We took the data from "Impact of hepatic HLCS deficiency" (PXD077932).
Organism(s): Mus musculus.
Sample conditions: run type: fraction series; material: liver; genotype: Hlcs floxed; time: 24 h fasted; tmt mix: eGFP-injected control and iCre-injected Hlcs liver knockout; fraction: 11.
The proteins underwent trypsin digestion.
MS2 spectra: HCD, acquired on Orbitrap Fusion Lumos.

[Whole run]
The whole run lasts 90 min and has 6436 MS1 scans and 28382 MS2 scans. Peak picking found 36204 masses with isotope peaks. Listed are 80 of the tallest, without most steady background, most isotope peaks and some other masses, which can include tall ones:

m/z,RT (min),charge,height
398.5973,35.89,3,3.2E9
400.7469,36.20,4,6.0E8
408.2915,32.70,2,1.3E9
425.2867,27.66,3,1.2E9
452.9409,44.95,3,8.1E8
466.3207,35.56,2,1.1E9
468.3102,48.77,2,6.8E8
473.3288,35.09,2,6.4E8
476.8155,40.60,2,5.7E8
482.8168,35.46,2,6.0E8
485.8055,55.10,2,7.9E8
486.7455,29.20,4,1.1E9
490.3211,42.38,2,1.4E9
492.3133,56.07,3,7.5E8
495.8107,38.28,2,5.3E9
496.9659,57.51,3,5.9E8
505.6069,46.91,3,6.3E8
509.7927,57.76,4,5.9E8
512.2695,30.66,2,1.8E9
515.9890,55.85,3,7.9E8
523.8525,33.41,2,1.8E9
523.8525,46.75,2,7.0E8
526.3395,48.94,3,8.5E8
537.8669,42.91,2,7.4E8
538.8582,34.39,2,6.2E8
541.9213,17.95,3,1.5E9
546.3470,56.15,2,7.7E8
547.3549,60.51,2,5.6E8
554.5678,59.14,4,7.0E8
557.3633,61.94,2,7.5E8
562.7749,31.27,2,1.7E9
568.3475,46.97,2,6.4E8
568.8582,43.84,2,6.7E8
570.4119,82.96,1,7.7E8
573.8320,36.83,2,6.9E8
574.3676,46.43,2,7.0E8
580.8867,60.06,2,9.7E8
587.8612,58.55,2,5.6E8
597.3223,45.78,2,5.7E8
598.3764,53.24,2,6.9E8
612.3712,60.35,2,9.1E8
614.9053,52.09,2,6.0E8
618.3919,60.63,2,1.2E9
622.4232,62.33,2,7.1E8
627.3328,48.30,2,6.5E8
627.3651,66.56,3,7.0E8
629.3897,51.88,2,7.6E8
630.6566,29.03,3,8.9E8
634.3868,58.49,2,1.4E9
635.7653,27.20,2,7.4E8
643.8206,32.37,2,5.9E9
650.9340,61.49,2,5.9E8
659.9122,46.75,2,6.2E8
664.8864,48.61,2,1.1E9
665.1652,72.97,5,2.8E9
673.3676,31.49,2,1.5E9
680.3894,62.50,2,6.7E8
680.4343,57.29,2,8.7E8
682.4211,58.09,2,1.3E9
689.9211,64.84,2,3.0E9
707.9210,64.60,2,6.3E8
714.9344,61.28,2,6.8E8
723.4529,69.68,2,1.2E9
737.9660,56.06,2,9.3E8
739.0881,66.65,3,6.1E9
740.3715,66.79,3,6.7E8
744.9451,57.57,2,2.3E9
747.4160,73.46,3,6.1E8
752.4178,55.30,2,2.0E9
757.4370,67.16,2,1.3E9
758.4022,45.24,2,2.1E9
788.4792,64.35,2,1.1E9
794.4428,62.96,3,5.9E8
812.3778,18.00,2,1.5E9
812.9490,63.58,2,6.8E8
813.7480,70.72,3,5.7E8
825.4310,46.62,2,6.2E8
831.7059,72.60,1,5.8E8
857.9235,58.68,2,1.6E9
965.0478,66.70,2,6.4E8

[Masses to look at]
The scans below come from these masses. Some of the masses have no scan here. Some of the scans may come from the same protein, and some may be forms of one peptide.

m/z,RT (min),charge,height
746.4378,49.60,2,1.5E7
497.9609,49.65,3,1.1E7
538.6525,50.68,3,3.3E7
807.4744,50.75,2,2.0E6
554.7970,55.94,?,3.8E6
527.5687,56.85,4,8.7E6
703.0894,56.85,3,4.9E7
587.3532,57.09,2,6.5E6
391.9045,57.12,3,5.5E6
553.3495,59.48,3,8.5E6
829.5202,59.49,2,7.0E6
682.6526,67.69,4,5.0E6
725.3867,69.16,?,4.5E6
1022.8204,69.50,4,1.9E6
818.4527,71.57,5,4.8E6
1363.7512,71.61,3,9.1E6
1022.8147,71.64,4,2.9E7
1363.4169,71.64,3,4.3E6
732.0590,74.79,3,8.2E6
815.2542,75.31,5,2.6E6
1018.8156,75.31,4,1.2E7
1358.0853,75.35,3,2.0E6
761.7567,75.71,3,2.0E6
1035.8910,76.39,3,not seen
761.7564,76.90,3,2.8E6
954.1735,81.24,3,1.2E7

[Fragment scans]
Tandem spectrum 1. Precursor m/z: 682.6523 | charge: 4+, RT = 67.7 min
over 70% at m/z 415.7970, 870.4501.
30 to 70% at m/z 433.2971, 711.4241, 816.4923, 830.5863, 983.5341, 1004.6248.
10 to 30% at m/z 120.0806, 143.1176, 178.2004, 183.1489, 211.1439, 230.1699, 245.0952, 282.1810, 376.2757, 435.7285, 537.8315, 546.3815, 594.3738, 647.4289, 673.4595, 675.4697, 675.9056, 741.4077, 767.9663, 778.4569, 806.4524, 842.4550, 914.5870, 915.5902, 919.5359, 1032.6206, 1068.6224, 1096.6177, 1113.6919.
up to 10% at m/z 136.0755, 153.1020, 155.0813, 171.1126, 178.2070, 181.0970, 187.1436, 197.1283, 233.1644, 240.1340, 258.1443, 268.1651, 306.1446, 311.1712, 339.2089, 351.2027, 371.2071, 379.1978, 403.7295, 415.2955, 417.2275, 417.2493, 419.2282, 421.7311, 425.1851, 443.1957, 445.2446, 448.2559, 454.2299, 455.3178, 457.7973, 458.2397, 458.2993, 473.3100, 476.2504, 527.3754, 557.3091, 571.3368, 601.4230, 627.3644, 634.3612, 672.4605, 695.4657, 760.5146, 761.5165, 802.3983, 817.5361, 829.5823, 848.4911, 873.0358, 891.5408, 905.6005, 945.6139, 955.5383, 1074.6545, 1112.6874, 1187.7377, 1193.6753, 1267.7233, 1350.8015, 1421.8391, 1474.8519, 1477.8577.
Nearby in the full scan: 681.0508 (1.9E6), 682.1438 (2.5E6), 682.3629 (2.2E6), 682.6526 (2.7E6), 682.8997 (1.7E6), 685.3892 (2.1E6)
Plausible peptides:
- M[Oxidation]LRPLNELLPLAYIEDPK[TMT6plex]K[TMT6plex], very strong, 99%
Source protein: Murinoglobulin-1 (Mug1, P28665)
What each peak is: y3++ = 415.80, b7 = 870.45, b8 = 983.53, y3 = 830.59, y10++ = 816.49, y8++ = 711.42, y7++ = 675.91, b9 = 1096.62, y1 = 376.28, b7-CH4SO = 806.45, internal-PL-CO = 183.15, internal-PL = 211.14, internal-PLA = 282.18, cleaved tag = 230.17, a9 = 1068.62, y6++ = 594.37, y5++ = 537.83, b6 = 741.41, b8-CH4SO = 919.54, b9-CH4SO = 1032.62, y9++ = 767.97, b7++ = 435.73, a7 = 842.46, y5 = 1074.65, internal-PLAY = 445.24, immonium Y = 136.08, a8 = 955.54, y6 = 1187.74, y4++ = 473.31, y4 = 945.61, internal-PK[TMT6plex] = 455.32, b5 = 627.36, b6++ = 371.21, b10 = 1193.68, b3 = 417.23, y8 = 1421.84, b2-CH4SO = 197.13, internal-PLNE = 454.23, y11++ = 873.04, y7 = 1350.80

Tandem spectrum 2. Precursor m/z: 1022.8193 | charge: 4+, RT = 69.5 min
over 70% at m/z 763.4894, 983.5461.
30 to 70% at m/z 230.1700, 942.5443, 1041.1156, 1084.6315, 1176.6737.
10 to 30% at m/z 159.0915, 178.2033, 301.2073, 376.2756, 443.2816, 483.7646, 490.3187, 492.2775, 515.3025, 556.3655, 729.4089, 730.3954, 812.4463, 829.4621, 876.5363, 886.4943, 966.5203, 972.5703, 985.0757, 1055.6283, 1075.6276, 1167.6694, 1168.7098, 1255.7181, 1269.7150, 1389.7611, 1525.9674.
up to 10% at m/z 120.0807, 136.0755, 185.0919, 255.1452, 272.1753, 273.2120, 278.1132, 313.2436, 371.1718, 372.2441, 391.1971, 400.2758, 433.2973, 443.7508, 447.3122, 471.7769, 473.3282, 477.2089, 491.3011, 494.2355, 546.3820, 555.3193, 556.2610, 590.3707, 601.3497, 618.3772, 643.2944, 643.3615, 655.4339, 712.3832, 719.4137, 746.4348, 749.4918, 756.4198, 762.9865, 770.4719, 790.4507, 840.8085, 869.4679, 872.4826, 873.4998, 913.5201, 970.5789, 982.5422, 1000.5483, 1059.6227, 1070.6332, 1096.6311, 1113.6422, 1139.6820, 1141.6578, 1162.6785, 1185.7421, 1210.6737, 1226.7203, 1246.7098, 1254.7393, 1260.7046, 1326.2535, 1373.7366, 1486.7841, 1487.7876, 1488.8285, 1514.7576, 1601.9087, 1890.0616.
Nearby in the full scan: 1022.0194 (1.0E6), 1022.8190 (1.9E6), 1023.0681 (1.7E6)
Plausible peptides:
- [TMT6plex]-AVDQSVLLLK[TMT6plex]PESELSPSWIYNLPGM[Oxidation]QQNK[TMT6plex], very strong, 99%
Source protein: Murinoglobulin-1 (Mug1, P28665)
What each peak is: y7-CH4SO = 983.55, b10++ = 763.49, b16++ = 1084.63, cleaved tag = 230.17, b15++ = 1041.12, b18++ = 1176.67, b7 = 942.54, immonium W = 159.09, y1 = 376.28, b3 = 515.30, y4-NH3 = 729.41, b18-H2O++ = 1167.67, b8 = 1055.63, b6 = 829.46, b16-H2O++ = 1075.63, y2 = 490.32, y6-CH4SO = 886.49, b9 = 1168.71, b10 = 1525.97, b5 = 730.40, b19++ = 1269.72, b1 = 301.21, b12++ = 876.54, y10-CH4SO = 1373.74, immonium Y = 136.08, y3 = 618.38, internal-PSW = 371.17, b4 = 643.36, internal-YN = 278.11, y8-CH4SO = 1096.63, y9-CH4SO = 1210.67, b5-H2O = 712.38, b20++ = 1326.25, internal-PESELS = 643.29, y4 = 746.43, internal-SP = 185.09, b2 = 400.28, y3-NH3 = 601.35, b19-H2O++ = 1260.70, a1 = 273.21, internal-PESEL = 556.26, internal-IYN = 391.20

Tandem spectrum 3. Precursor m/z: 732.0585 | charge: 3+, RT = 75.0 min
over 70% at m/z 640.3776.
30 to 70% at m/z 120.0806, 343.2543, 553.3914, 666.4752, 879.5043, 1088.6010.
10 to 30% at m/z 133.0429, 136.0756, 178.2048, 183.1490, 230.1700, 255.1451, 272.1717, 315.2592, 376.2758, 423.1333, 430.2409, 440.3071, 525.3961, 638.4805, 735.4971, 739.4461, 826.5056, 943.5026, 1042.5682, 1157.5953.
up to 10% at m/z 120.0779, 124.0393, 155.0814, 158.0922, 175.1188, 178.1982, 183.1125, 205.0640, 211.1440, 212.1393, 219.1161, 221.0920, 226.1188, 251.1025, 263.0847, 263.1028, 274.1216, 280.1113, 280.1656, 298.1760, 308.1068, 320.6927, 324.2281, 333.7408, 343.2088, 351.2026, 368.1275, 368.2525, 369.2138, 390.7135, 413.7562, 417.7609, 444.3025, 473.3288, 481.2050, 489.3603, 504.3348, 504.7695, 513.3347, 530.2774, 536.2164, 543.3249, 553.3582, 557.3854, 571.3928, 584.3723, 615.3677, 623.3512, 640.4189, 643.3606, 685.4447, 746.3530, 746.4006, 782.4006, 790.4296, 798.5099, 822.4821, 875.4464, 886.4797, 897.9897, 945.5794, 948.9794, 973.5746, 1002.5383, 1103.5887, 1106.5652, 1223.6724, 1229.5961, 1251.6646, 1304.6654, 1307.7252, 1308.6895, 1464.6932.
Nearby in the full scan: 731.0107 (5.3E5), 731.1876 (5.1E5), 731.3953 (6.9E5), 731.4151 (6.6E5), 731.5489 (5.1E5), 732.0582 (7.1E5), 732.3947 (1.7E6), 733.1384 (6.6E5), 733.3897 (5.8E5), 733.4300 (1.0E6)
Plausible peptides:
- [TMT6plex]-LPIIC[Carbamidomethyl]FDYGM[Oxidation]VPISAPR, very strong, 99%
Source protein: Murinoglobulin-1 (Mug1, P28665)
What each peak is: y6 = 640.38, b3 = 553.39, b4 = 666.48, b1 = 343.25, b7 = 1088.60, immonium F = 120.08, y9-CH4SO = 879.50, cleaved tag = 230.17, b5 = 826.51, immonium Y = 136.08, y10-CH4SO = 1042.57, y7 = 739.45, y4 = 430.24, y2-NH3 = 255.15, internal-C[Carbamidomethyl]FD = 423.13, a1 = 315.26, immonium C(cam) = 133.04, y11-CH4SO = 1157.60, internal-PI-CO = 183.15, a3 = 525.40, y9 = 943.50, y2 = 272.17, b2 = 440.31, a4 = 638.48, b9 = 1308.69, y12-CH4SO = 1304.67, internal-C[Carbamidomethyl]F-CO = 280.11, y5 = 543.32, y8-CH4SO = 822.48, internal-PI = 211.14, y1 = 175.12, a5 = 798.51, internal-PIIC[Carbamidomethyl]FD = 746.35, y6-NH3 = 623.35, y3 = 343.21, internal-GM[Oxidation] = 205.06, y10 = 1106.57, internal-YGM[Oxidation] = 368.13, b8 = 1251.66, internal-IC[Carbamidomethyl] = 274.12, internal-FD = 263.10, b6 = 973.57, internal-PIS = 298.18, y13-CH4SO = 1464.69, internal-PIS-H2O = 280.17, internal-PII = 324.23, y1-NH3 = 158.09, internal-C[Carbamidomethyl]F = 308.11, internal-PISA = 369.21, y8 = 886.48, internal-IC[Carbamidomethyl]FD = 536.22, y6++ = 320.69, a6 = 945.58, a8 = 1223.67, internal-YG = 221.09

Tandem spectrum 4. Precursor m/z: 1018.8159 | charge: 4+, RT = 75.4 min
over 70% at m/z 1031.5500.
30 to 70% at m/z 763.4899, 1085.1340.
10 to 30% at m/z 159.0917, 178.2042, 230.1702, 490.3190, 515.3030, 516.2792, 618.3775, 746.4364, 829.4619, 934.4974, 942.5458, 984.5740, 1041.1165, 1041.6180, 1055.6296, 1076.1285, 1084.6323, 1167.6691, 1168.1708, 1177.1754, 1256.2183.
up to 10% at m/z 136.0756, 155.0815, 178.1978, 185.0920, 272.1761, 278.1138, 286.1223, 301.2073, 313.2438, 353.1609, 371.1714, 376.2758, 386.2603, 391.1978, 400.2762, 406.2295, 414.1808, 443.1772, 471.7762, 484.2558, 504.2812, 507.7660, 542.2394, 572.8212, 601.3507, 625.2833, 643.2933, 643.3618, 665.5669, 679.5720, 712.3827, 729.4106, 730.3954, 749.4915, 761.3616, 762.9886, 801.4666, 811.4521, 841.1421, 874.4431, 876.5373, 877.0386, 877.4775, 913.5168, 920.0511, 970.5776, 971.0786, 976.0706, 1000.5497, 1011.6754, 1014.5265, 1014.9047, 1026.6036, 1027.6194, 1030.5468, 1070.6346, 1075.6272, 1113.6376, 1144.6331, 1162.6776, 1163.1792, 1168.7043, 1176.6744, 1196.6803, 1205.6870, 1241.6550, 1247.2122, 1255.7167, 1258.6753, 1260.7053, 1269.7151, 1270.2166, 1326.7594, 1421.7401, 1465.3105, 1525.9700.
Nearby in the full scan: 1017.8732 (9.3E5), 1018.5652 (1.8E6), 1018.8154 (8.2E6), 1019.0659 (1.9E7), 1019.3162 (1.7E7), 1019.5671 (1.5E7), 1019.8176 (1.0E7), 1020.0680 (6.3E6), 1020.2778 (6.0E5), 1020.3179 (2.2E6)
Relative to scan 2, this peptide measures about 16.01 Da lighter. Shared peaks include that scan's b15++, b16++, b18++, b19++, y1, y2, y3 and y4.
Plausible peptides:
- [TMT6plex]-AVDQSVLLLK[TMT6plex]PESELSPSWIYNLPGMQQNK[TMT6plex], very strong, 99%
Source protein: Murinoglobulin-1 (Mug1, P28665)
What each peak is: y7 = 1031.55, b10++ = 763.49, b16++ iso1 = 1085.13, b16++ = 1084.63, b15++ iso1 = 1041.62, cleaved tag = 230.17, immonium W = 159.09, b18++ iso1 = 1177.18, b18-NH3++ = 1168.17, y7++ = 516.28, b7 = 942.55, b16-NH3++ = 1076.13, b3 = 515.30, b14++ = 984.57, y3 = 618.38, b15++ = 1041.12, b6 = 829.46, y2 = 490.32, b8 = 1055.63, y4 = 746.44, b18-H2O++ = 1167.67, y6 = 934.50, b18++ = 1176.67, b9 = 1168.70, b16-H2O++ = 1075.63, b5 = 730.40, b10 = 1525.97, y1 = 376.28, y7-NH3 = 1014.53, b12++ iso1 = 877.04, b1 = 301.21, immonium Y = 136.08, b4 = 643.36, y9 = 1258.68, y4-NH3 = 729.41, internal-PSW-H2O = 353.16, y8 = 1144.63, b12++ = 876.54, internal-IYN = 391.20, internal-PSW = 371.17, b19-H2O++ = 1260.71, internal-YN = 278.11, internal-PESELS = 643.29, internal-PG = 155.08, b5-H2O = 712.38, b2 = 400.28, y10 = 1421.74, y5 = 877.48, internal-PGMQ = 414.18, internal-SP = 185.09, a6 = 801.47, b13++ = 920.05, b14-NH3++ = 976.07, y3-NH3 = 601.35, internal-PGM = 286.12, internal-PGMQQ = 542.24, internal-PESE = 443.18, b6-H2O = 811.45, b19++ = 1269.72, internal-IYNL = 504.28, internal-PSWIYN = 761.36, y7-NH3++ = 507.77, y8++ = 572.82, internal-PSWI = 484.26, y9-NH3 = 1241.66

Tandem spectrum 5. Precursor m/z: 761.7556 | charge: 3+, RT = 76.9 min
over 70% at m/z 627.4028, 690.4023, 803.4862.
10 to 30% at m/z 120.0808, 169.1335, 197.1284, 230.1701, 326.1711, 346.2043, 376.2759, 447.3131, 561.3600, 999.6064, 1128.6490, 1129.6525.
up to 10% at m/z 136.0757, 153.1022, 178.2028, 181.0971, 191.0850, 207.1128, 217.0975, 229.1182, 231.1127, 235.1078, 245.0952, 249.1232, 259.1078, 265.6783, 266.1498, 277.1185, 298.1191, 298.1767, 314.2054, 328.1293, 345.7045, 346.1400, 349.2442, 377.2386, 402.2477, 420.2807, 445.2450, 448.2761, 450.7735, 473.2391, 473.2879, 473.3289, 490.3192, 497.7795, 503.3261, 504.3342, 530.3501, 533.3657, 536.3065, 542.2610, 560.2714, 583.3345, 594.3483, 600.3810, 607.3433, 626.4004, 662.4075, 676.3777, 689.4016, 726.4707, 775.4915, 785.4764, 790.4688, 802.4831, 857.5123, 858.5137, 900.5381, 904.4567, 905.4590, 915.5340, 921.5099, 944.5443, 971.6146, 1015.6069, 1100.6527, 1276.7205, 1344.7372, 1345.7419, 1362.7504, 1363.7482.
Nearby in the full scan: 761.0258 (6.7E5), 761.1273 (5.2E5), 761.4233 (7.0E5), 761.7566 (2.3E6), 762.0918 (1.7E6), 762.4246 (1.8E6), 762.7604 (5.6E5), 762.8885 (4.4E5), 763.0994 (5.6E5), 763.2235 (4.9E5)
Plausible peptides:
- [TMT6plex]-FALEIPVEFSMVPM[Oxidation]AK[TMT6plex], very strong, 99%
Source protein: Murinoglobulin-1 (Mug1, P28665)
What each peak is: b5 = 803.49, b4 = 690.40, y4-CH4SO = 627.40, internal-PVE = 326.17, y2 = 447.31, y1 = 376.28, y4++ = 346.20, immonium F = 120.08, b8 iso1 = 1129.65, internal-PV = 197.13, cleaved tag = 230.17, b3 = 561.36, b7 = 999.61, b8 = 1128.65, internal-PV-CO = 169.13, y3-CH4SO = 530.35, a5 = 775.49, b2 = 448.28, a4 = 662.41, internal-EF-H2O = 259.11, y5-CH4SO = 726.47, y3 = 594.35, y4-CH4SO++ = 314.21, b1 = 377.24, internal-PM[Oxidation] = 245.10, b6 = 900.54, b10-H2O = 1344.74, y5 = 790.47, internal-EF-CO = 249.12, internal-PVEF = 473.24, internal-PVEFS = 560.27, b5-H2O = 785.48, a7 = 971.61, y7-CH4SO = 944.54, internal-VE = 229.12, a8 = 1100.65, internal-EF = 277.12, y6 = 921.51, a1 = 349.24, a3 = 533.37, y6-CH4SO = 857.51, internal-FS-H2O = 217.10, internal-FS = 235.11, b10 = 1362.75, a2 = 420.28, internal-FS-CO = 207.11

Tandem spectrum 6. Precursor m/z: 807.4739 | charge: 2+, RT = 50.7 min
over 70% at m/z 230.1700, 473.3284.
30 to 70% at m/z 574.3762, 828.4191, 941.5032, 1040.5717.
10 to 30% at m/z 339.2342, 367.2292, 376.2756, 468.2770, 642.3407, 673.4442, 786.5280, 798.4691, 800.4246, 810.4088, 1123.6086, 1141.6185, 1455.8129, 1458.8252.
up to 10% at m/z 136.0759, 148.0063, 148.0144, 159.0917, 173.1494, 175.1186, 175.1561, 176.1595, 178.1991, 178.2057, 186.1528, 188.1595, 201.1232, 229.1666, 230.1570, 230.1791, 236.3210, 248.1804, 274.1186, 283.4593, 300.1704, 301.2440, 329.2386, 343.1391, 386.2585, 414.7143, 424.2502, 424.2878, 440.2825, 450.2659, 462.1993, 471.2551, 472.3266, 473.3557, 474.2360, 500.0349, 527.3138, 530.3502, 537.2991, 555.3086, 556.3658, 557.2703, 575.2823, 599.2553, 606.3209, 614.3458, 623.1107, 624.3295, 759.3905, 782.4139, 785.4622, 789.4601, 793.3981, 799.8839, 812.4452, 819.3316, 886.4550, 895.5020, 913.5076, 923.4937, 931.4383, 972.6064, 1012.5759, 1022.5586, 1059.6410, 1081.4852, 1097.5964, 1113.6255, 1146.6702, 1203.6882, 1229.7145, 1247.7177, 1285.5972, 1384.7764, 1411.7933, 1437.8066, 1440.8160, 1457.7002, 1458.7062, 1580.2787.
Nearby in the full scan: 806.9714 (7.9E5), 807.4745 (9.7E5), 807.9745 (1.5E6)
Plausible peptides:
- [TMT6plex]-HTSSWLVTPK[TMT6plex], very strong, 99%
Source protein: Murinoglobulin-1 (Mug1, P28665) (or a close relative)
What each peak is: y2 = 473.33, cleaved tag = 230.17, b6 = 941.50, y3 = 574.38, b7 = 1040.57, b5 = 828.42, y1 = 376.28, b4 = 642.34, b1 = 367.23, a5 = 800.42, y4 = 673.44, b8 = 1141.62, b8-H2O = 1123.61, y5 = 786.53, p-H2O++ = 798.47, a1 = 339.23, b5-H2O = 810.41, b2 = 468.28, y9 = 1247.72, a6 = 913.51, y8 = 1146.67, y6 = 972.61, b4-H2O = 624.33, b3 = 555.31, a4 = 614.35, y7 = 1059.64, a7 = 1012.58, y3-H2O = 556.37, b6-H2O = 923.49, b7-H2O = 1022.56, b5++ = 414.71, a8 = 1113.63, immonium W = 159.09, internal-SW = 274.12, b3-H2O = 537.30, a2 = 440.28, a3 = 527.31, b6++ = 471.26, b2-H2O = 450.27, internal-TSSW = 462.20, internal-VT = 201.12, y9-H2O = 1229.71, internal-WL = 300.17, internal-SSWL = 474.24

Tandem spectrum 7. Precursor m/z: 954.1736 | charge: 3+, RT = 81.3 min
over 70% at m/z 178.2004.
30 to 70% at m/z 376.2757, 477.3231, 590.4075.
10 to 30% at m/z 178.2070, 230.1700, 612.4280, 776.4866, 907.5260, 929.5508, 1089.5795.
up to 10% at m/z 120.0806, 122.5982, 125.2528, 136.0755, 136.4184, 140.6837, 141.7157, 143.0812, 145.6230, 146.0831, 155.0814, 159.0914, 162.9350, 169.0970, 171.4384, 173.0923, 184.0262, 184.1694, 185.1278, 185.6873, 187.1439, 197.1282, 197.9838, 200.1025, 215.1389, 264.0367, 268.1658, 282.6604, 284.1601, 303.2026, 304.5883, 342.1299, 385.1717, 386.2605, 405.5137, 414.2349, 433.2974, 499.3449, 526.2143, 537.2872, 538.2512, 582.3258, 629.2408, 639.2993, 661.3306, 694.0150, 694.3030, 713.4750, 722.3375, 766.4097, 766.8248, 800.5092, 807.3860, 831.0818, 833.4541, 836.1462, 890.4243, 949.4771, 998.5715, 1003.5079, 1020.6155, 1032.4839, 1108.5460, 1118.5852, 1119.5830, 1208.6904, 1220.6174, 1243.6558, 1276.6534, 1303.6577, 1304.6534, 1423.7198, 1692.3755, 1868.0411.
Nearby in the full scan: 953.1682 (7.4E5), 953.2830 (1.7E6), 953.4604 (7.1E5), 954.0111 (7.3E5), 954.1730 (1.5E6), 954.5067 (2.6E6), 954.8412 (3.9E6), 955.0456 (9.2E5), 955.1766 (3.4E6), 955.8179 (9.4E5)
Plausible peptides:
- LTAQPAPSPEDLTLSMSTIMWLTK[TMT6plex], very strong, 99%
Source protein: Murinoglobulin-1 (Mug1, P28665)
What each peak is: y2 = 477.32, y3 = 590.41, y1 = 376.28, y5 = 907.53, y4 = 776.49, cleaved tag = 230.17, b4 = 414.23, internal-PED = 342.13, b2 = 215.14, b6 = 582.33, b2-H2O = 197.13, b3-H2O = 268.17, y8 = 1208.69, a2 = 187.14, immonium W = 159.09, b12 = 1220.62, internal-PSPED = 526.21, b8 = 766.41, y6 = 1020.62, b13-H2O iso1 = 1304.65, b13-H2O = 1303.66, internal-PSPEDL = 639.30

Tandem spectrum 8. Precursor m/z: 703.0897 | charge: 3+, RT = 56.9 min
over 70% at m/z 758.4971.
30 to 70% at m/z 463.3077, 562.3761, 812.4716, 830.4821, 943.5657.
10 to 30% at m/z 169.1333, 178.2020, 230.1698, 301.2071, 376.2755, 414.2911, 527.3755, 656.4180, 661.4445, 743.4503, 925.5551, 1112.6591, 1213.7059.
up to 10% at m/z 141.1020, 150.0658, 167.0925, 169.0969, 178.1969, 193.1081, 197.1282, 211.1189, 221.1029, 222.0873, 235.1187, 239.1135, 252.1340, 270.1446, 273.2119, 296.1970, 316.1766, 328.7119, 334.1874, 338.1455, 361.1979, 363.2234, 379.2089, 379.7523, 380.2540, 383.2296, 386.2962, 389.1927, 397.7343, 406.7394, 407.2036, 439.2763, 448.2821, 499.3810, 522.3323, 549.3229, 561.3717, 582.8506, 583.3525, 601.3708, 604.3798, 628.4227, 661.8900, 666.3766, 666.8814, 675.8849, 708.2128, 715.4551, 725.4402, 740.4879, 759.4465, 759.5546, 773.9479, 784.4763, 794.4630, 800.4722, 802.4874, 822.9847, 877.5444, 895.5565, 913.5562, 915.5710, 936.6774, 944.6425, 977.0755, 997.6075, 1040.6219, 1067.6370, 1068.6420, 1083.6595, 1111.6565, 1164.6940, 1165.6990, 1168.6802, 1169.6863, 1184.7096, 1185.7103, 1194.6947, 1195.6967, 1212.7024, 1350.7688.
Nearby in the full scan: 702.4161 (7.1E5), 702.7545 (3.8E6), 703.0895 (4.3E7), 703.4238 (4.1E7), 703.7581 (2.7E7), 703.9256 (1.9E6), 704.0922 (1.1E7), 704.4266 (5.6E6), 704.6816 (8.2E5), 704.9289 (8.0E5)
Plausible peptides:
- [TMT6plex]-ALLESSLPATHPVVSK[TMT6plex], very strong, 99%
Source protein: Murinoglobulin-1 (Mug1, P28665)
What each peak is: y5 = 758.50, b6 = 830.48, b7 = 943.57, y3 = 562.38, y2 = 463.31, b6-H2O = 812.47, b7-H2O = 925.56, b4 = 656.42, b5 = 743.45, cleaved tag = 230.17, y4 = 661.44, b3 = 527.38, y1 = 376.28, b2 = 414.29, internal-PV-CO = 169.13, b1 = 301.21, a7 = 915.57, internal-PV = 197.13, y6-H2O++ = 439.28, b10-H2O iso1 = 1195.70, a6 = 802.49, b9 = 1111.66, internal-PAT = 270.14, internal-PAT-H2O = 252.13, internal-PA = 169.10, b10-H2O = 1194.69, b10 = 1212.70, internal-TH-CO = 211.12, y9 iso1 = 1165.70, b5-H2O = 725.44, y9 = 1164.69, internal-HP = 235.12, internal-TH = 239.11, y6 = 895.56, internal-PATH = 407.20, y6-H2O = 877.54, internal-PA-CO = 141.10, y9++ iso1 = 583.35, a2 = 386.30, y5-H2O = 740.49, a4 = 628.42, a1 = 273.21, y9++ = 582.85, b8 = 1040.62, a10 iso1 = 1185.71, y6++ = 448.28, a10 = 1184.71, y5++ = 379.75, internal-LPAT = 383.23, internal-PVV = 296.20, internal-TH-H2O = 221.10, a9 = 1083.66, b11-H2O++ = 666.38, y8 iso1 = 1068.64, b14++ = 822.98, a5 = 715.46, a3 = 499.38, internal-HPV = 334.19, y8 = 1067.64

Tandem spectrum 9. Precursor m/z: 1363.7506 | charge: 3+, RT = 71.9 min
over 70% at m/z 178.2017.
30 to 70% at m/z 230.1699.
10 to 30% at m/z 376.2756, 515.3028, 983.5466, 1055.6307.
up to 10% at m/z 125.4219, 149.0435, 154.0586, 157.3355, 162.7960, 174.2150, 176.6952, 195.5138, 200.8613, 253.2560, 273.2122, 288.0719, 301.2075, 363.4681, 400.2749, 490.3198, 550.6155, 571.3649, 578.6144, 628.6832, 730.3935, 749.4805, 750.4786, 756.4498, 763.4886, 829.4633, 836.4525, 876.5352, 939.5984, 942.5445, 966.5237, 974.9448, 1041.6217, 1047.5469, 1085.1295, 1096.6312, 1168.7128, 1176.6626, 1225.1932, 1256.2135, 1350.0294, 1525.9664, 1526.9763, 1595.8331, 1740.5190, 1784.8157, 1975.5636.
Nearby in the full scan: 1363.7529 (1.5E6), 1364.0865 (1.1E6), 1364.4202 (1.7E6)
Plausible peptides:
- [TMT6plex]-AVDQSVLLLK[TMT6plex]PESELSPSWIYNLPGM[Oxidation]QQNK[TMT6plex] as its M+1 isotope, moderate, 75%
- [TMT6plex]-AVDQSVLLLK[TMT6plex]PESELSPSWIYNLP[Oxidation]GMQQNK[TMT6plex] as its M+1 isotope, very weak, 15%
Localization is not certain.
Source protein: Murinoglobulin-1 (Mug1, P28665)
What each peak is, assuming the first: cleaved tag = 230.17, y7-CH4SO = 983.55, b3 = 515.30, b8 = 1055.63, y1 = 376.28, b7 = 942.54, b9 = 1168.71, b6 = 829.46, y8-CH4SO = 1096.63, b10 iso1 = 1526.98, b5 = 730.39, b10++ = 763.49, b10 = 1525.97, b1 = 301.21, y7 = 1047.55, y2 = 490.32, b2 = 400.27, a1 = 273.21, b12++ = 876.54

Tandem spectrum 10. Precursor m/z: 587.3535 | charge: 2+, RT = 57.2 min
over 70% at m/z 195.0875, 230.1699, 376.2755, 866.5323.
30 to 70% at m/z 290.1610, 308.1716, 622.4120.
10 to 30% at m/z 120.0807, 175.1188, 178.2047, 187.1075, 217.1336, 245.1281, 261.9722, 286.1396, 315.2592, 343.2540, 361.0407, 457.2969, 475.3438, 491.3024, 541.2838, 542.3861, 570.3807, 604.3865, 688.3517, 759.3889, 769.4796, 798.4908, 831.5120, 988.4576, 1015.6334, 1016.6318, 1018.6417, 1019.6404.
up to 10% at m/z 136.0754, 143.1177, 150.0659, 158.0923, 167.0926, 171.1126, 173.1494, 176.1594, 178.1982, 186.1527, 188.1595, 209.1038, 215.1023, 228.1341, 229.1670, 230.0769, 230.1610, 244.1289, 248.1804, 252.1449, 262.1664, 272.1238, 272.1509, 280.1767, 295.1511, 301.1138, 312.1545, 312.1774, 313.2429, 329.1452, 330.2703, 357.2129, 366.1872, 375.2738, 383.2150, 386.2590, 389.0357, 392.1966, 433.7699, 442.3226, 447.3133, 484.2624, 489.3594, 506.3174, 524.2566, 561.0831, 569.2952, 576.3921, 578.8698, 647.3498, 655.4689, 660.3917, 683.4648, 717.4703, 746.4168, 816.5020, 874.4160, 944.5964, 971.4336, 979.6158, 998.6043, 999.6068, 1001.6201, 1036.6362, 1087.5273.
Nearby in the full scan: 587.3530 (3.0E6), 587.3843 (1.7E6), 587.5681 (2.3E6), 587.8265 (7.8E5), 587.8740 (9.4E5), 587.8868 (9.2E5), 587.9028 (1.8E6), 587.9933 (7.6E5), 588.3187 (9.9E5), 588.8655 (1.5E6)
Plausible peptides:
- HGIPFFVK[TMT6plex], very strong, 99%
Source protein: Murinoglobulin-1 (Mug1, P28665) (or a close relative)
What each peak is: b2 = 195.09, y5 = 866.53, y1 = 376.28, cleaved tag = 230.17, b3-H2O = 290.16, y3 = 622.41, b3 = 308.17, y2 = 475.34, y4 = 769.48, immonium F = 120.08, internal-PF = 245.13, internal-PF-CO = 217.13, a2 = 167.09, internal-PFF = 392.20, a3 = 280.18, y7 = 1036.64, internal-GI = 171.11, y6 = 979.62, y5++ = 433.77, internal-GI-CO = 143.12

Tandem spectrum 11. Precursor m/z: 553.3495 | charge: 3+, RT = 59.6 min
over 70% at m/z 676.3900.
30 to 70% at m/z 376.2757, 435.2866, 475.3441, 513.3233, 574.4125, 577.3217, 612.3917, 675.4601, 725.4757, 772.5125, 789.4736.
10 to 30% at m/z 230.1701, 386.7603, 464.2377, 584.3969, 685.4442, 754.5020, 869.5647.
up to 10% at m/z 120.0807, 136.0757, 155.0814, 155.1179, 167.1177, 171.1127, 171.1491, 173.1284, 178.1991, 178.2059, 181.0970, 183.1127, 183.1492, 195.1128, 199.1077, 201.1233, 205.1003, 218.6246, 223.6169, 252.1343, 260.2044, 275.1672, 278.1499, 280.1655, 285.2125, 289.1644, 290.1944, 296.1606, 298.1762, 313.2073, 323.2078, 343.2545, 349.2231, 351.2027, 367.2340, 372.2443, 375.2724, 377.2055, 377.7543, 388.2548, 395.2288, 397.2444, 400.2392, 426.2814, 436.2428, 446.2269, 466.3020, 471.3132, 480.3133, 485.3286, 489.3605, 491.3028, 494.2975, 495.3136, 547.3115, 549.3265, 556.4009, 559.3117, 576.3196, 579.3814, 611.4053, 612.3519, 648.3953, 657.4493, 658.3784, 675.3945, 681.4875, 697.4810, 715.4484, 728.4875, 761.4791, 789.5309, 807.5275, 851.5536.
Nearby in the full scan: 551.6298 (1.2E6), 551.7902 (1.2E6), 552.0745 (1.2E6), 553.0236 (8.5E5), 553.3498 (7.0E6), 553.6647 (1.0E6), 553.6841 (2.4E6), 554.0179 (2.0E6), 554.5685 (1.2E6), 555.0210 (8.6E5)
Plausible peptides:
- [TMT6plex]-M[Oxidation]SLVLPPTVVK[TMT6plex], very strong, 99%
Source protein: Murinoglobulin-1 (Mug1, P28665) (or a close relative)
What each peak is: b4 = 676.39, y2 = 475.34, b4-CH4SO = 612.39, y5 = 772.51, b3 = 577.32, b5 = 789.47, y1 = 376.28, y6++ = 435.29, b5-CH4SO = 725.48, y4 = 675.46, y3 = 574.41, b3-CH4SO = 513.32, cleaved tag = 230.17, b2 = 464.24, y6 = 869.56, y5++ = 386.76, y5-H2O = 754.50, a4 = 648.40, a3 = 549.33, internal-PT = 199.11, y6-H2O++ = 426.28, b2-CH4SO = 400.24, internal-PPT = 296.16, y4-H2O = 657.45, internal-PT-H2O = 181.10, a5 = 761.48, internal-PPT-H2O = 278.15, internal-PT-CO = 171.11, internal-PTV-H2O = 280.17, b1 = 377.21, y6-H2O = 851.55, internal-PPTV = 395.23, internal-PTV = 298.18, b3-H2O = 559.31, internal-SL-H2O = 183.11, internal-SL-CO = 173.13, internal-PPTVV = 494.30, internal-PP = 195.11, internal-SL = 201.12, b2-H2O = 446.23, y5-H2O++ = 377.75, a2 = 436.24, internal-PTVV = 397.24, b4-H2O = 658.38, internal-PP-CO = 167.12, y3-H2O = 556.40

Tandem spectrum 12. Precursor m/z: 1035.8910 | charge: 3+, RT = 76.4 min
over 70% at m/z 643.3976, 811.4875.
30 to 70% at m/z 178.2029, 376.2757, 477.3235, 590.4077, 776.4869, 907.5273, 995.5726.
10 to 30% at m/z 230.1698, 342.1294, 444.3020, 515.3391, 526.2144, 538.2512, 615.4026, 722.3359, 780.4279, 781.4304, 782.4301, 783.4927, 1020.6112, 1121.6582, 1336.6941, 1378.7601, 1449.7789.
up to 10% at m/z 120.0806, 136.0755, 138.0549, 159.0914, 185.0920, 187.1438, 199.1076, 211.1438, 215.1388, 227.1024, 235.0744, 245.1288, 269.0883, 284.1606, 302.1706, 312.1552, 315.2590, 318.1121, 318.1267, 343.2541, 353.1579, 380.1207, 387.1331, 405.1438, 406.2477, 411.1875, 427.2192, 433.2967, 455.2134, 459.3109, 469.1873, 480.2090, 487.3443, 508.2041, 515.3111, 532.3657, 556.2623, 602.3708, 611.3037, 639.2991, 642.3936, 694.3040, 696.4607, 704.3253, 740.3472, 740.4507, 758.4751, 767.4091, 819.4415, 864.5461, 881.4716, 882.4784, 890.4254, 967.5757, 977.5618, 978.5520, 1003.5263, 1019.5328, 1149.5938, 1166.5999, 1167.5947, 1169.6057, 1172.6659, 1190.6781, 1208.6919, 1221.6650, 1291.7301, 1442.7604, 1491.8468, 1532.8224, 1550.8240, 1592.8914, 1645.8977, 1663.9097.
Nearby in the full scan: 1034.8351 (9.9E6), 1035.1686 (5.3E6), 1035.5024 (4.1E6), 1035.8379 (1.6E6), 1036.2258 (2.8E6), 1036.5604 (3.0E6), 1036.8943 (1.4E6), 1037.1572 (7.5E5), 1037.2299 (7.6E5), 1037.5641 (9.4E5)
Relative to scan 7, this peptide measures about 245.15 Da heavier. The peaks in common include that scan's y1, y2, y3, y4, y5, y6 and y8.
Plausible peptides:
- [TMT6plex]-LTAQPAPSPEDLTLSM[Oxidation]STIMWLTK[TMT6plex], very strong, 99%
Source protein: Murinoglobulin-1 (Mug1, P28665)
What each peak is: b4 = 643.40, b6 = 811.49, y2 = 477.32, y5 = 907.53, b8 = 995.57, y4 = 776.49, y3 = 590.41, y1 = 376.28, cleaved tag = 230.17, internal-PED = 342.13, b3 = 515.34, internal-PSPED = 526.21, b11 = 1336.69, a6 = 783.49, y6 = 1020.61, a4 = 615.40, b12 = 1449.78, y7 = 1121.66, b2 = 444.30, y10-CH4SO = 1378.76, y8 = 1208.69, b1 = 343.25, b5 = 740.45, b13 = 1550.82, internal-PE = 227.10, a8 = 967.58, internal-SM[Oxidation] = 235.07, internal-PSPEDL = 639.30, internal-PEDL = 455.21, internal-PSPE = 411.19, b14 = 1663.91, b10 = 1221.67, y9-CH4SO = 1291.73, b8-H2O = 977.56, internal-PEDLT = 556.26, a3 = 487.34, b8-NH3 = 978.55, a1 = 315.26, internal-PE-CO = 199.11, immonium W = 159.09, internal-TLS-H2O = 284.16, internal-MW = 318.13, y4-H2O = 758.48, b13-H2O = 1532.82, y12-CH4SO = 1592.89, internal-LT = 215.14, y11-CH4SO = 1491.85, y10 = 1442.76, internal-TLS = 302.17, internal-LT-CO = 187.14, internal-PS = 185.09, b14-H2O = 1645.90, y2-H2O = 459.31, y8-H2O = 1190.68

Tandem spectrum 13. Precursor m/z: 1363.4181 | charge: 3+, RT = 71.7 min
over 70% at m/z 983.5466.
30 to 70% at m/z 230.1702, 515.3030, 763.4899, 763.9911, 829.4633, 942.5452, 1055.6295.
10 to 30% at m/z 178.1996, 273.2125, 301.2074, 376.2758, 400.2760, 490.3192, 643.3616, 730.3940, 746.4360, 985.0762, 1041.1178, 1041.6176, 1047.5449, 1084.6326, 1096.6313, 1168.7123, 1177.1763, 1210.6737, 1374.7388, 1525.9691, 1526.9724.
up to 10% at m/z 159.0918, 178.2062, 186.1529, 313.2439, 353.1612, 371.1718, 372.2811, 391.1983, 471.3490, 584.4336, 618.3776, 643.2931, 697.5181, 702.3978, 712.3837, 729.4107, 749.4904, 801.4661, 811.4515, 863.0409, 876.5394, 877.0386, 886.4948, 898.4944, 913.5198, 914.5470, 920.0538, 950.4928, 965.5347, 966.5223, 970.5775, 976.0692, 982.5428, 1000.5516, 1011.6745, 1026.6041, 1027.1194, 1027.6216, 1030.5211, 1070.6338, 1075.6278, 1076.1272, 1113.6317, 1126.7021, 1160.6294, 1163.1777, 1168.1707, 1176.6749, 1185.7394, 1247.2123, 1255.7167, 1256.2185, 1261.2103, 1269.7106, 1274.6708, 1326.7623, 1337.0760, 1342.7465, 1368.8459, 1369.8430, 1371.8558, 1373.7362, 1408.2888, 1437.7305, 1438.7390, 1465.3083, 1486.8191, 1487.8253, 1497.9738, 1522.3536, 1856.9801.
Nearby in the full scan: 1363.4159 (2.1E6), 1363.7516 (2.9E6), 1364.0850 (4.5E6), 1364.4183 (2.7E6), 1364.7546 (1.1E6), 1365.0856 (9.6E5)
Same neutral mass as scan 2, at another charge, but 2 min later. The peaks in common include that scan's b15++, b16++, b18++, b19++, y1, y2, y3 and y4.
Plausible peptides:
- [TMT6plex]-AVDQSVLLLK[TMT6plex]PESELSPSWIYNLPGM[Oxidation]QQNK[TMT6plex], very strong, 99%
Source protein: Murinoglobulin-1 (Mug1, P28665)
What each peak is: y7-CH4SO = 983.55, cleaved tag = 230.17, b3 = 515.30, b8 = 1055.63, b7 = 942.55, b10++ iso1 = 763.99, b10++ = 763.49, b6 = 829.46, y7 = 1047.54, b5 = 730.39, b1 = 301.21, b9 = 1168.71, b16++ = 1084.63, b15++ iso1 = 1041.62, b10 iso1 = 1526.97, y8-CH4SO = 1096.63, b10 = 1525.97, b4 = 643.36, y2 = 490.32, y1 = 376.28, b2 = 400.28, y4 = 746.44, b18++ iso1 = 1177.18, b15++ = 1041.12, y10-CH4SO iso1 = 1374.74, y9-CH4SO = 1210.67, a1 = 273.21, y3 = 618.38, y10-CH4SO = 1373.74, b12++ iso1 = 877.04, y6-CH4SO = 886.49, a6 = 801.47, b16-NH3++ = 1076.13, b18++ = 1176.67, a5 = 702.40, b6-H2O = 811.45, b12++ = 876.54, y4-NH3 = 729.41, b18-NH3++ = 1168.17, b5-H2O = 712.38, y11-CH4SO iso1 = 1487.83, b16-H2O++ = 1075.63, y8 = 1160.63, a2 = 372.28, internal-LLLK[TMT6plex] = 697.52, internal-PSW = 371.17, b13++ = 920.05, b14-NH3++ = 976.07, b19-NH3++ = 1261.21, immonium W = 159.09, internal-LLK[TMT6plex] = 584.43, internal-PSW-H2O = 353.16, y10 iso1 = 1438.74, b19++ = 1269.71, internal-LK[TMT6plex] = 471.35, y9 = 1274.67, b29++ = 1856.98, y10 = 1437.73, a7 = 914.55, y11-CH4SO = 1486.82, internal-IYN = 391.20, y7-NH3 = 1030.52, y6 = 950.49, a10 = 1497.97, internal-PESELS = 643.29

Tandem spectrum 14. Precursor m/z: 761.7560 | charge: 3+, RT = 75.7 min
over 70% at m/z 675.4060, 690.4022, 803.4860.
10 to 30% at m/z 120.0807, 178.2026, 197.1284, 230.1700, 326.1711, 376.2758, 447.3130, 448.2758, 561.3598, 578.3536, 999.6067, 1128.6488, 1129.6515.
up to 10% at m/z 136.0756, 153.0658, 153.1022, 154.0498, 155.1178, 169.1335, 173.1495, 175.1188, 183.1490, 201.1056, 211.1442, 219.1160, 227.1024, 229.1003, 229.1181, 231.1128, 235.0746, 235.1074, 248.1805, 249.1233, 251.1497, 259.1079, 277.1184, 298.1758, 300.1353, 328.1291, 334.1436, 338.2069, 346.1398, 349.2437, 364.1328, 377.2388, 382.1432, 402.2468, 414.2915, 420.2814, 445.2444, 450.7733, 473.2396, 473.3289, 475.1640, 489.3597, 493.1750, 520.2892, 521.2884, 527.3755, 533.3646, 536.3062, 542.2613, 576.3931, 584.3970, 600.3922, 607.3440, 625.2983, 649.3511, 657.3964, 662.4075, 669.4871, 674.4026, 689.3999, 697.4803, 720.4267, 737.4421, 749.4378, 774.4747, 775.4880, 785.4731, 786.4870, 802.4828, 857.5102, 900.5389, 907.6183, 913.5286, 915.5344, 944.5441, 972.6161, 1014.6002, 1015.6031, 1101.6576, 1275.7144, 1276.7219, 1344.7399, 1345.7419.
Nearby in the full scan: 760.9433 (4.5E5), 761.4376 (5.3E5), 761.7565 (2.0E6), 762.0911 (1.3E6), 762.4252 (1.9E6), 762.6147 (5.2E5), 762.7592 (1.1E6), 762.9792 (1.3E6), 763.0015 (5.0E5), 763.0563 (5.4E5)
The same precursor as scan 5. A modification may sit on another residue here, which would move the fragments between the two sites. Shared peaks include that scan's b3, b4, b5, b6, b7, b8, y1 and y2.
Plausible peptides:
- [TMT6plex]-FALEIPVEFSM[Oxidation]VPMAK[TMT6plex], very strong, 99%
Source protein: Murinoglobulin-1 (Mug1, P28665)
What each peak is: y4 = 675.41, b4 = 690.40, b5 = 803.49, y2 = 447.31, y1 = 376.28, internal-PVE = 326.17, cleaved tag = 230.17, y3 = 578.35, immonium F = 120.08, b7 = 999.61, b3 = 561.36, b8 iso1 = 1129.65, b8 = 1128.65, b2 = 448.28, internal-PV = 197.13, a5 = 775.49, internal-PV-CO = 169.13, y5 = 774.47, a4 = 662.41, y4++ = 338.21, b1 = 377.24, b6 = 900.54, internal-PM-CO = 201.11, internal-SM[Oxidation] = 235.07, internal-EF-H2O = 259.11, internal-PM = 229.10, internal-FSM[Oxidation]-H2O = 364.13, y7-CH4SO = 944.54, y6-CH4SO = 857.51, internal-PVEF = 473.24, b5-H2O = 785.47, internal-FSM[Oxidation] = 382.14, internal-PMA = 300.14, internal-EF-CO = 249.12, internal-IP-CO = 183.15, a3 = 533.36, b9 iso1 = 1276.72, a1 = 349.24, b10-H2O = 1344.74, internal-IP = 211.14, internal-VE = 229.12, a2 = 420.28, internal-FS = 235.11, b9 = 1275.71, internal-EF = 277.12, internal-SM[Oxidation]V = 334.14, y4-H2O = 657.40

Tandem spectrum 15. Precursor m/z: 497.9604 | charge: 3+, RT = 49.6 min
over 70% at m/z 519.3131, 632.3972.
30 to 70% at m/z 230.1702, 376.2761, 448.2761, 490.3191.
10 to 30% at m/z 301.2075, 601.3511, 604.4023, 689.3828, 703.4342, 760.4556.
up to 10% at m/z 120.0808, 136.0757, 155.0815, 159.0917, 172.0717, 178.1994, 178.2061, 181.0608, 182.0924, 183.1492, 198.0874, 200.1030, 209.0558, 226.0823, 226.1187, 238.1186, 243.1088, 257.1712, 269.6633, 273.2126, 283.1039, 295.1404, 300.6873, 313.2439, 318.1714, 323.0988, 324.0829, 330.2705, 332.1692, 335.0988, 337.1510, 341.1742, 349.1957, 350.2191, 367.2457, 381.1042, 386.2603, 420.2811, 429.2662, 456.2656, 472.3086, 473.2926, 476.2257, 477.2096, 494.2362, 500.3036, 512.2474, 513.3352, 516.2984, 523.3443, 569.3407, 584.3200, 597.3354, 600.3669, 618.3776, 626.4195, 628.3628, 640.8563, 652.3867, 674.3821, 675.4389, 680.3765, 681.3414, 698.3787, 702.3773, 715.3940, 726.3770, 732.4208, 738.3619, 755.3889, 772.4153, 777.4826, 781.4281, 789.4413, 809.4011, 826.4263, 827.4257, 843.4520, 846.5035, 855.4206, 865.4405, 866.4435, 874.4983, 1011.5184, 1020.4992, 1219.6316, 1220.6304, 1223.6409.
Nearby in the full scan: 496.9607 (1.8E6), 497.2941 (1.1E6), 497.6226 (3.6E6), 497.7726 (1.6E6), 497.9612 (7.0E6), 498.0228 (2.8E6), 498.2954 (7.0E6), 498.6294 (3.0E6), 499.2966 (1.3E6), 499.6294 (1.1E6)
Plausible peptides:
- [TMT6plex]-AFALAGNQNK[TMT6plex], very strong, 99%
Source protein: Murinoglobulin-1 (Mug1, P28665)
What each peak is: b3 = 519.31, b4 = 632.40, y1 = 376.28, cleaved tag = 230.17, b2 = 448.28, y2 = 490.32, b5 = 703.43, b6 = 760.46, b1 = 301.21, a4 = 604.40, y3-NH3 = 601.35, y3 = 618.38, y2-NH3 = 473.29, immonium F = 120.08, y5-NH3 = 772.42, a2 = 420.28, b7 = 874.50, a1 = 273.21, internal-NQ = 243.11, y5 = 789.44, internal-GN = 172.07, y4-NH3 = 715.39, a5 = 675.44, y6-NH3 = 843.45, a7 = 846.50, y4 = 732.42, y2-H2O = 472.31, y3-H2O = 600.37

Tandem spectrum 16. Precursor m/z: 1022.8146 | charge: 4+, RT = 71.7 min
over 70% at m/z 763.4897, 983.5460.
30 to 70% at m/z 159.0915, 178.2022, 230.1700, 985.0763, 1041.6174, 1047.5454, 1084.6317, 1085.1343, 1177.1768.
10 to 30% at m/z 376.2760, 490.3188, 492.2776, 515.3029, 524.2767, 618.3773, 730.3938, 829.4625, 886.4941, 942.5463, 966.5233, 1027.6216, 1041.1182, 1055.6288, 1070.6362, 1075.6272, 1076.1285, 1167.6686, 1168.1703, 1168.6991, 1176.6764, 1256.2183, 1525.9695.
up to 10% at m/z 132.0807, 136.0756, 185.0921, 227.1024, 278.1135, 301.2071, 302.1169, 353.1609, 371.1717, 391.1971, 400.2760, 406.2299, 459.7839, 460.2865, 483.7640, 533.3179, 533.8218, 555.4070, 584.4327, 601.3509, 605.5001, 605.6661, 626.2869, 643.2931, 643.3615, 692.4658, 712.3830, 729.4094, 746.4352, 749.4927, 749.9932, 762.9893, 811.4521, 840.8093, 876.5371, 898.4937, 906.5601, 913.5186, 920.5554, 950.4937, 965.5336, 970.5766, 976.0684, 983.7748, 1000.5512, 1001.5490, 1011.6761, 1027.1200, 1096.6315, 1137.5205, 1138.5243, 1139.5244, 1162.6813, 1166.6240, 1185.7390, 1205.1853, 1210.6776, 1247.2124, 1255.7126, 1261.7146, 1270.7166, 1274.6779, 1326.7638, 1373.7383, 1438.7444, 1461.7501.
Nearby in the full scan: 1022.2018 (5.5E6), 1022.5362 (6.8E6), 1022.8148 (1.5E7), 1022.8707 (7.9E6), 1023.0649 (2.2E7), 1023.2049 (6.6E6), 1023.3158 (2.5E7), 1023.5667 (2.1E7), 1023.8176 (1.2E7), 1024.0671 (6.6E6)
The same neutral mass as scan 13, in a different charge state and at about the same time. The peaks in common include scan 13's b18++, y1, y2, y3, y4, y6, y7 and y9.
Plausible peptides:
- [TMT6plex]-AVDQSVLLLK[TMT6plex]PESELSPSWIYNLPGM[Oxidation]QQNK[TMT6plex], very strong, 99%
Source protein: Murinoglobulin-1 (Mug1, P28665)
What each peak is: y7-CH4SO = 983.55, b10++ = 763.49, y7 = 1047.55, b16++ iso1 = 1085.13, b15++ iso1 = 1041.62, cleaved tag = 230.17, immonium W = 159.09, b16++ = 1084.63, b18++ iso1 = 1177.18, b3 = 515.30, b18-NH3++ = 1168.17, b6 = 829.46, y7++ = 524.28, b15++ = 1041.12, b16-NH3++ = 1076.13, b8 = 1055.63, y2 = 490.32, y7-CH4SO++ = 492.28, b7 = 942.55, y3 = 618.38, b10 = 1525.97, b5 = 730.39, b18++ = 1176.68, b16-H2O++ = 1075.63, b18-H2O++ = 1167.67, y6-CH4SO = 886.49, y1 = 376.28, y4 = 746.44, internal-PSW-H2O = 353.16, b1 = 301.21, b2 = 400.28, b5-H2O = 712.38, b4 = 643.36, b12++ = 876.54, internal-PESELS = 643.29, immonium Y = 136.08, internal-PSW = 371.17, y9-CH4SO = 1210.68, internal-YN = 278.11, y8-CH4SO = 1096.63, y10-CH4SO = 1373.74, y3-NH3 = 601.35, y4-NH3 = 729.41, internal-PGM[Oxidation] = 302.12, internal-PE = 227.10, y9 = 1274.68, b14-NH3++ = 976.07, y6 = 950.49, b6-H2O = 811.45, internal-LLK[TMT6plex] = 584.43, internal-SP = 185.09, internal-IYN = 391.20

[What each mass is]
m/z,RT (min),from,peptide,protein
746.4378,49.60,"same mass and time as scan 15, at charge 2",[TMT6plex]-AFALAGNQNK[TMT6plex],Mug1
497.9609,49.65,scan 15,[TMT6plex]-AFALAGNQNK[TMT6plex],Mug1
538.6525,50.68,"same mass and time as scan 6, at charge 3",[TMT6plex]-HTSSWLVTPK[TMT6plex],Mug1 (or a close relative)
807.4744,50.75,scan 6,[TMT6plex]-HTSSWLVTPK[TMT6plex],Mug1 (or a close relative)
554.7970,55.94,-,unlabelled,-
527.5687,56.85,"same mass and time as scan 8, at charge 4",[TMT6plex]-ALLESSLPATHPVVSK[TMT6plex],Mug1
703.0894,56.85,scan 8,[TMT6plex]-ALLESSLPATHPVVSK[TMT6plex],Mug1
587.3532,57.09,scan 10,HGIPFFVK[TMT6plex],Mug1 (or a close relative)
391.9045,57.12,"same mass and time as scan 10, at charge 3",HGIPFFVK[TMT6plex],Mug1 (or a close relative)
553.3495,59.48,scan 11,[TMT6plex]-M[Oxidation]SLVLPPTVVK[TMT6plex],Mug1 (or a close relative)
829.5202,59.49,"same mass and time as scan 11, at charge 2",[TMT6plex]-M[Oxidation]SLVLPPTVVK[TMT6plex],Mug1 (or a close relative)
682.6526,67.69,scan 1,M[Oxidation]LRPLNELLPLAYIEDPK[TMT6plex]K[TMT6plex],Mug1
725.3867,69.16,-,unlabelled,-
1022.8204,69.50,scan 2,[TMT6plex]-AVDQSVLLLK[TMT6plex]PESELSPSWIYNLPGM[Oxidation]QQNK[TMT6plex],Mug1
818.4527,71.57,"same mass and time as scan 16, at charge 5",[TMT6plex]-AVDQSVLLLK[TMT6plex]PESELSPSWIYNLPGM[Oxidation]QQNK[TMT6plex],Mug1
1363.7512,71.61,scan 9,[TMT6plex]-AVDQSVLLLK[TMT6plex]PESELSPSWIYNLPGM[Oxidation]QQNK[TMT6plex] as its M+1 isotope (site uncertain),Mug1
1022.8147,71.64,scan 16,[TMT6plex]-AVDQSVLLLK[TMT6plex]PESELSPSWIYNLPGM[Oxidation]QQNK[TMT6plex],Mug1
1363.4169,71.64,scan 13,[TMT6plex]-AVDQSVLLLK[TMT6plex]PESELSPSWIYNLPGM[Oxidation]QQNK[TMT6plex],Mug1
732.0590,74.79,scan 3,[TMT6plex]-LPIIC[Carbamidomethyl]FDYGM[Oxidation]VPISAPR,Mug1
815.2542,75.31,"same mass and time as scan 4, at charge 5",[TMT6plex]-AVDQSVLLLK[TMT6plex]PESELSPSWIYNLPGMQQNK[TMT6plex],Mug1
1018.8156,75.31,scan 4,[TMT6plex]-AVDQSVLLLK[TMT6plex]PESELSPSWIYNLPGMQQNK[TMT6plex],Mug1
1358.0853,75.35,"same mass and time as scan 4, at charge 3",[TMT6plex]-AVDQSVLLLK[TMT6plex]PESELSPSWIYNLPGMQQNK[TMT6plex],Mug1
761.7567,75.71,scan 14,[TMT6plex]-FALEIPVEFSM[Oxidation]VPMAK[TMT6plex],Mug1
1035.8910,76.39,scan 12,[TMT6plex]-LTAQPAPSPEDLTLSM[Oxidation]STIMWLTK[TMT6plex],Mug1
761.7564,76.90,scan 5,[TMT6plex]-FALEIPVEFSMVPM[Oxidation]AK[TMT6plex],Mug1
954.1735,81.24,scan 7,LTAQPAPSPEDLTLSMSTIMWLTK[TMT6plex],Mug1

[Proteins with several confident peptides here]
- Scans 1, 2, 3, 4, 5, 6, 7, 8, 9, 10, 11, 12, 13, 14, 15 and 16: 10 peptides of Murinoglobulin-1 (Mug1, P28665). These scans cover residues 154-172, 351-358, 516-531, 591-620, 676-692, 856-865, 933-943, 1110-1125, 1155-1164 and 1219-1242 of its 1476 residues. 3 of the peptides could also come from a close relative.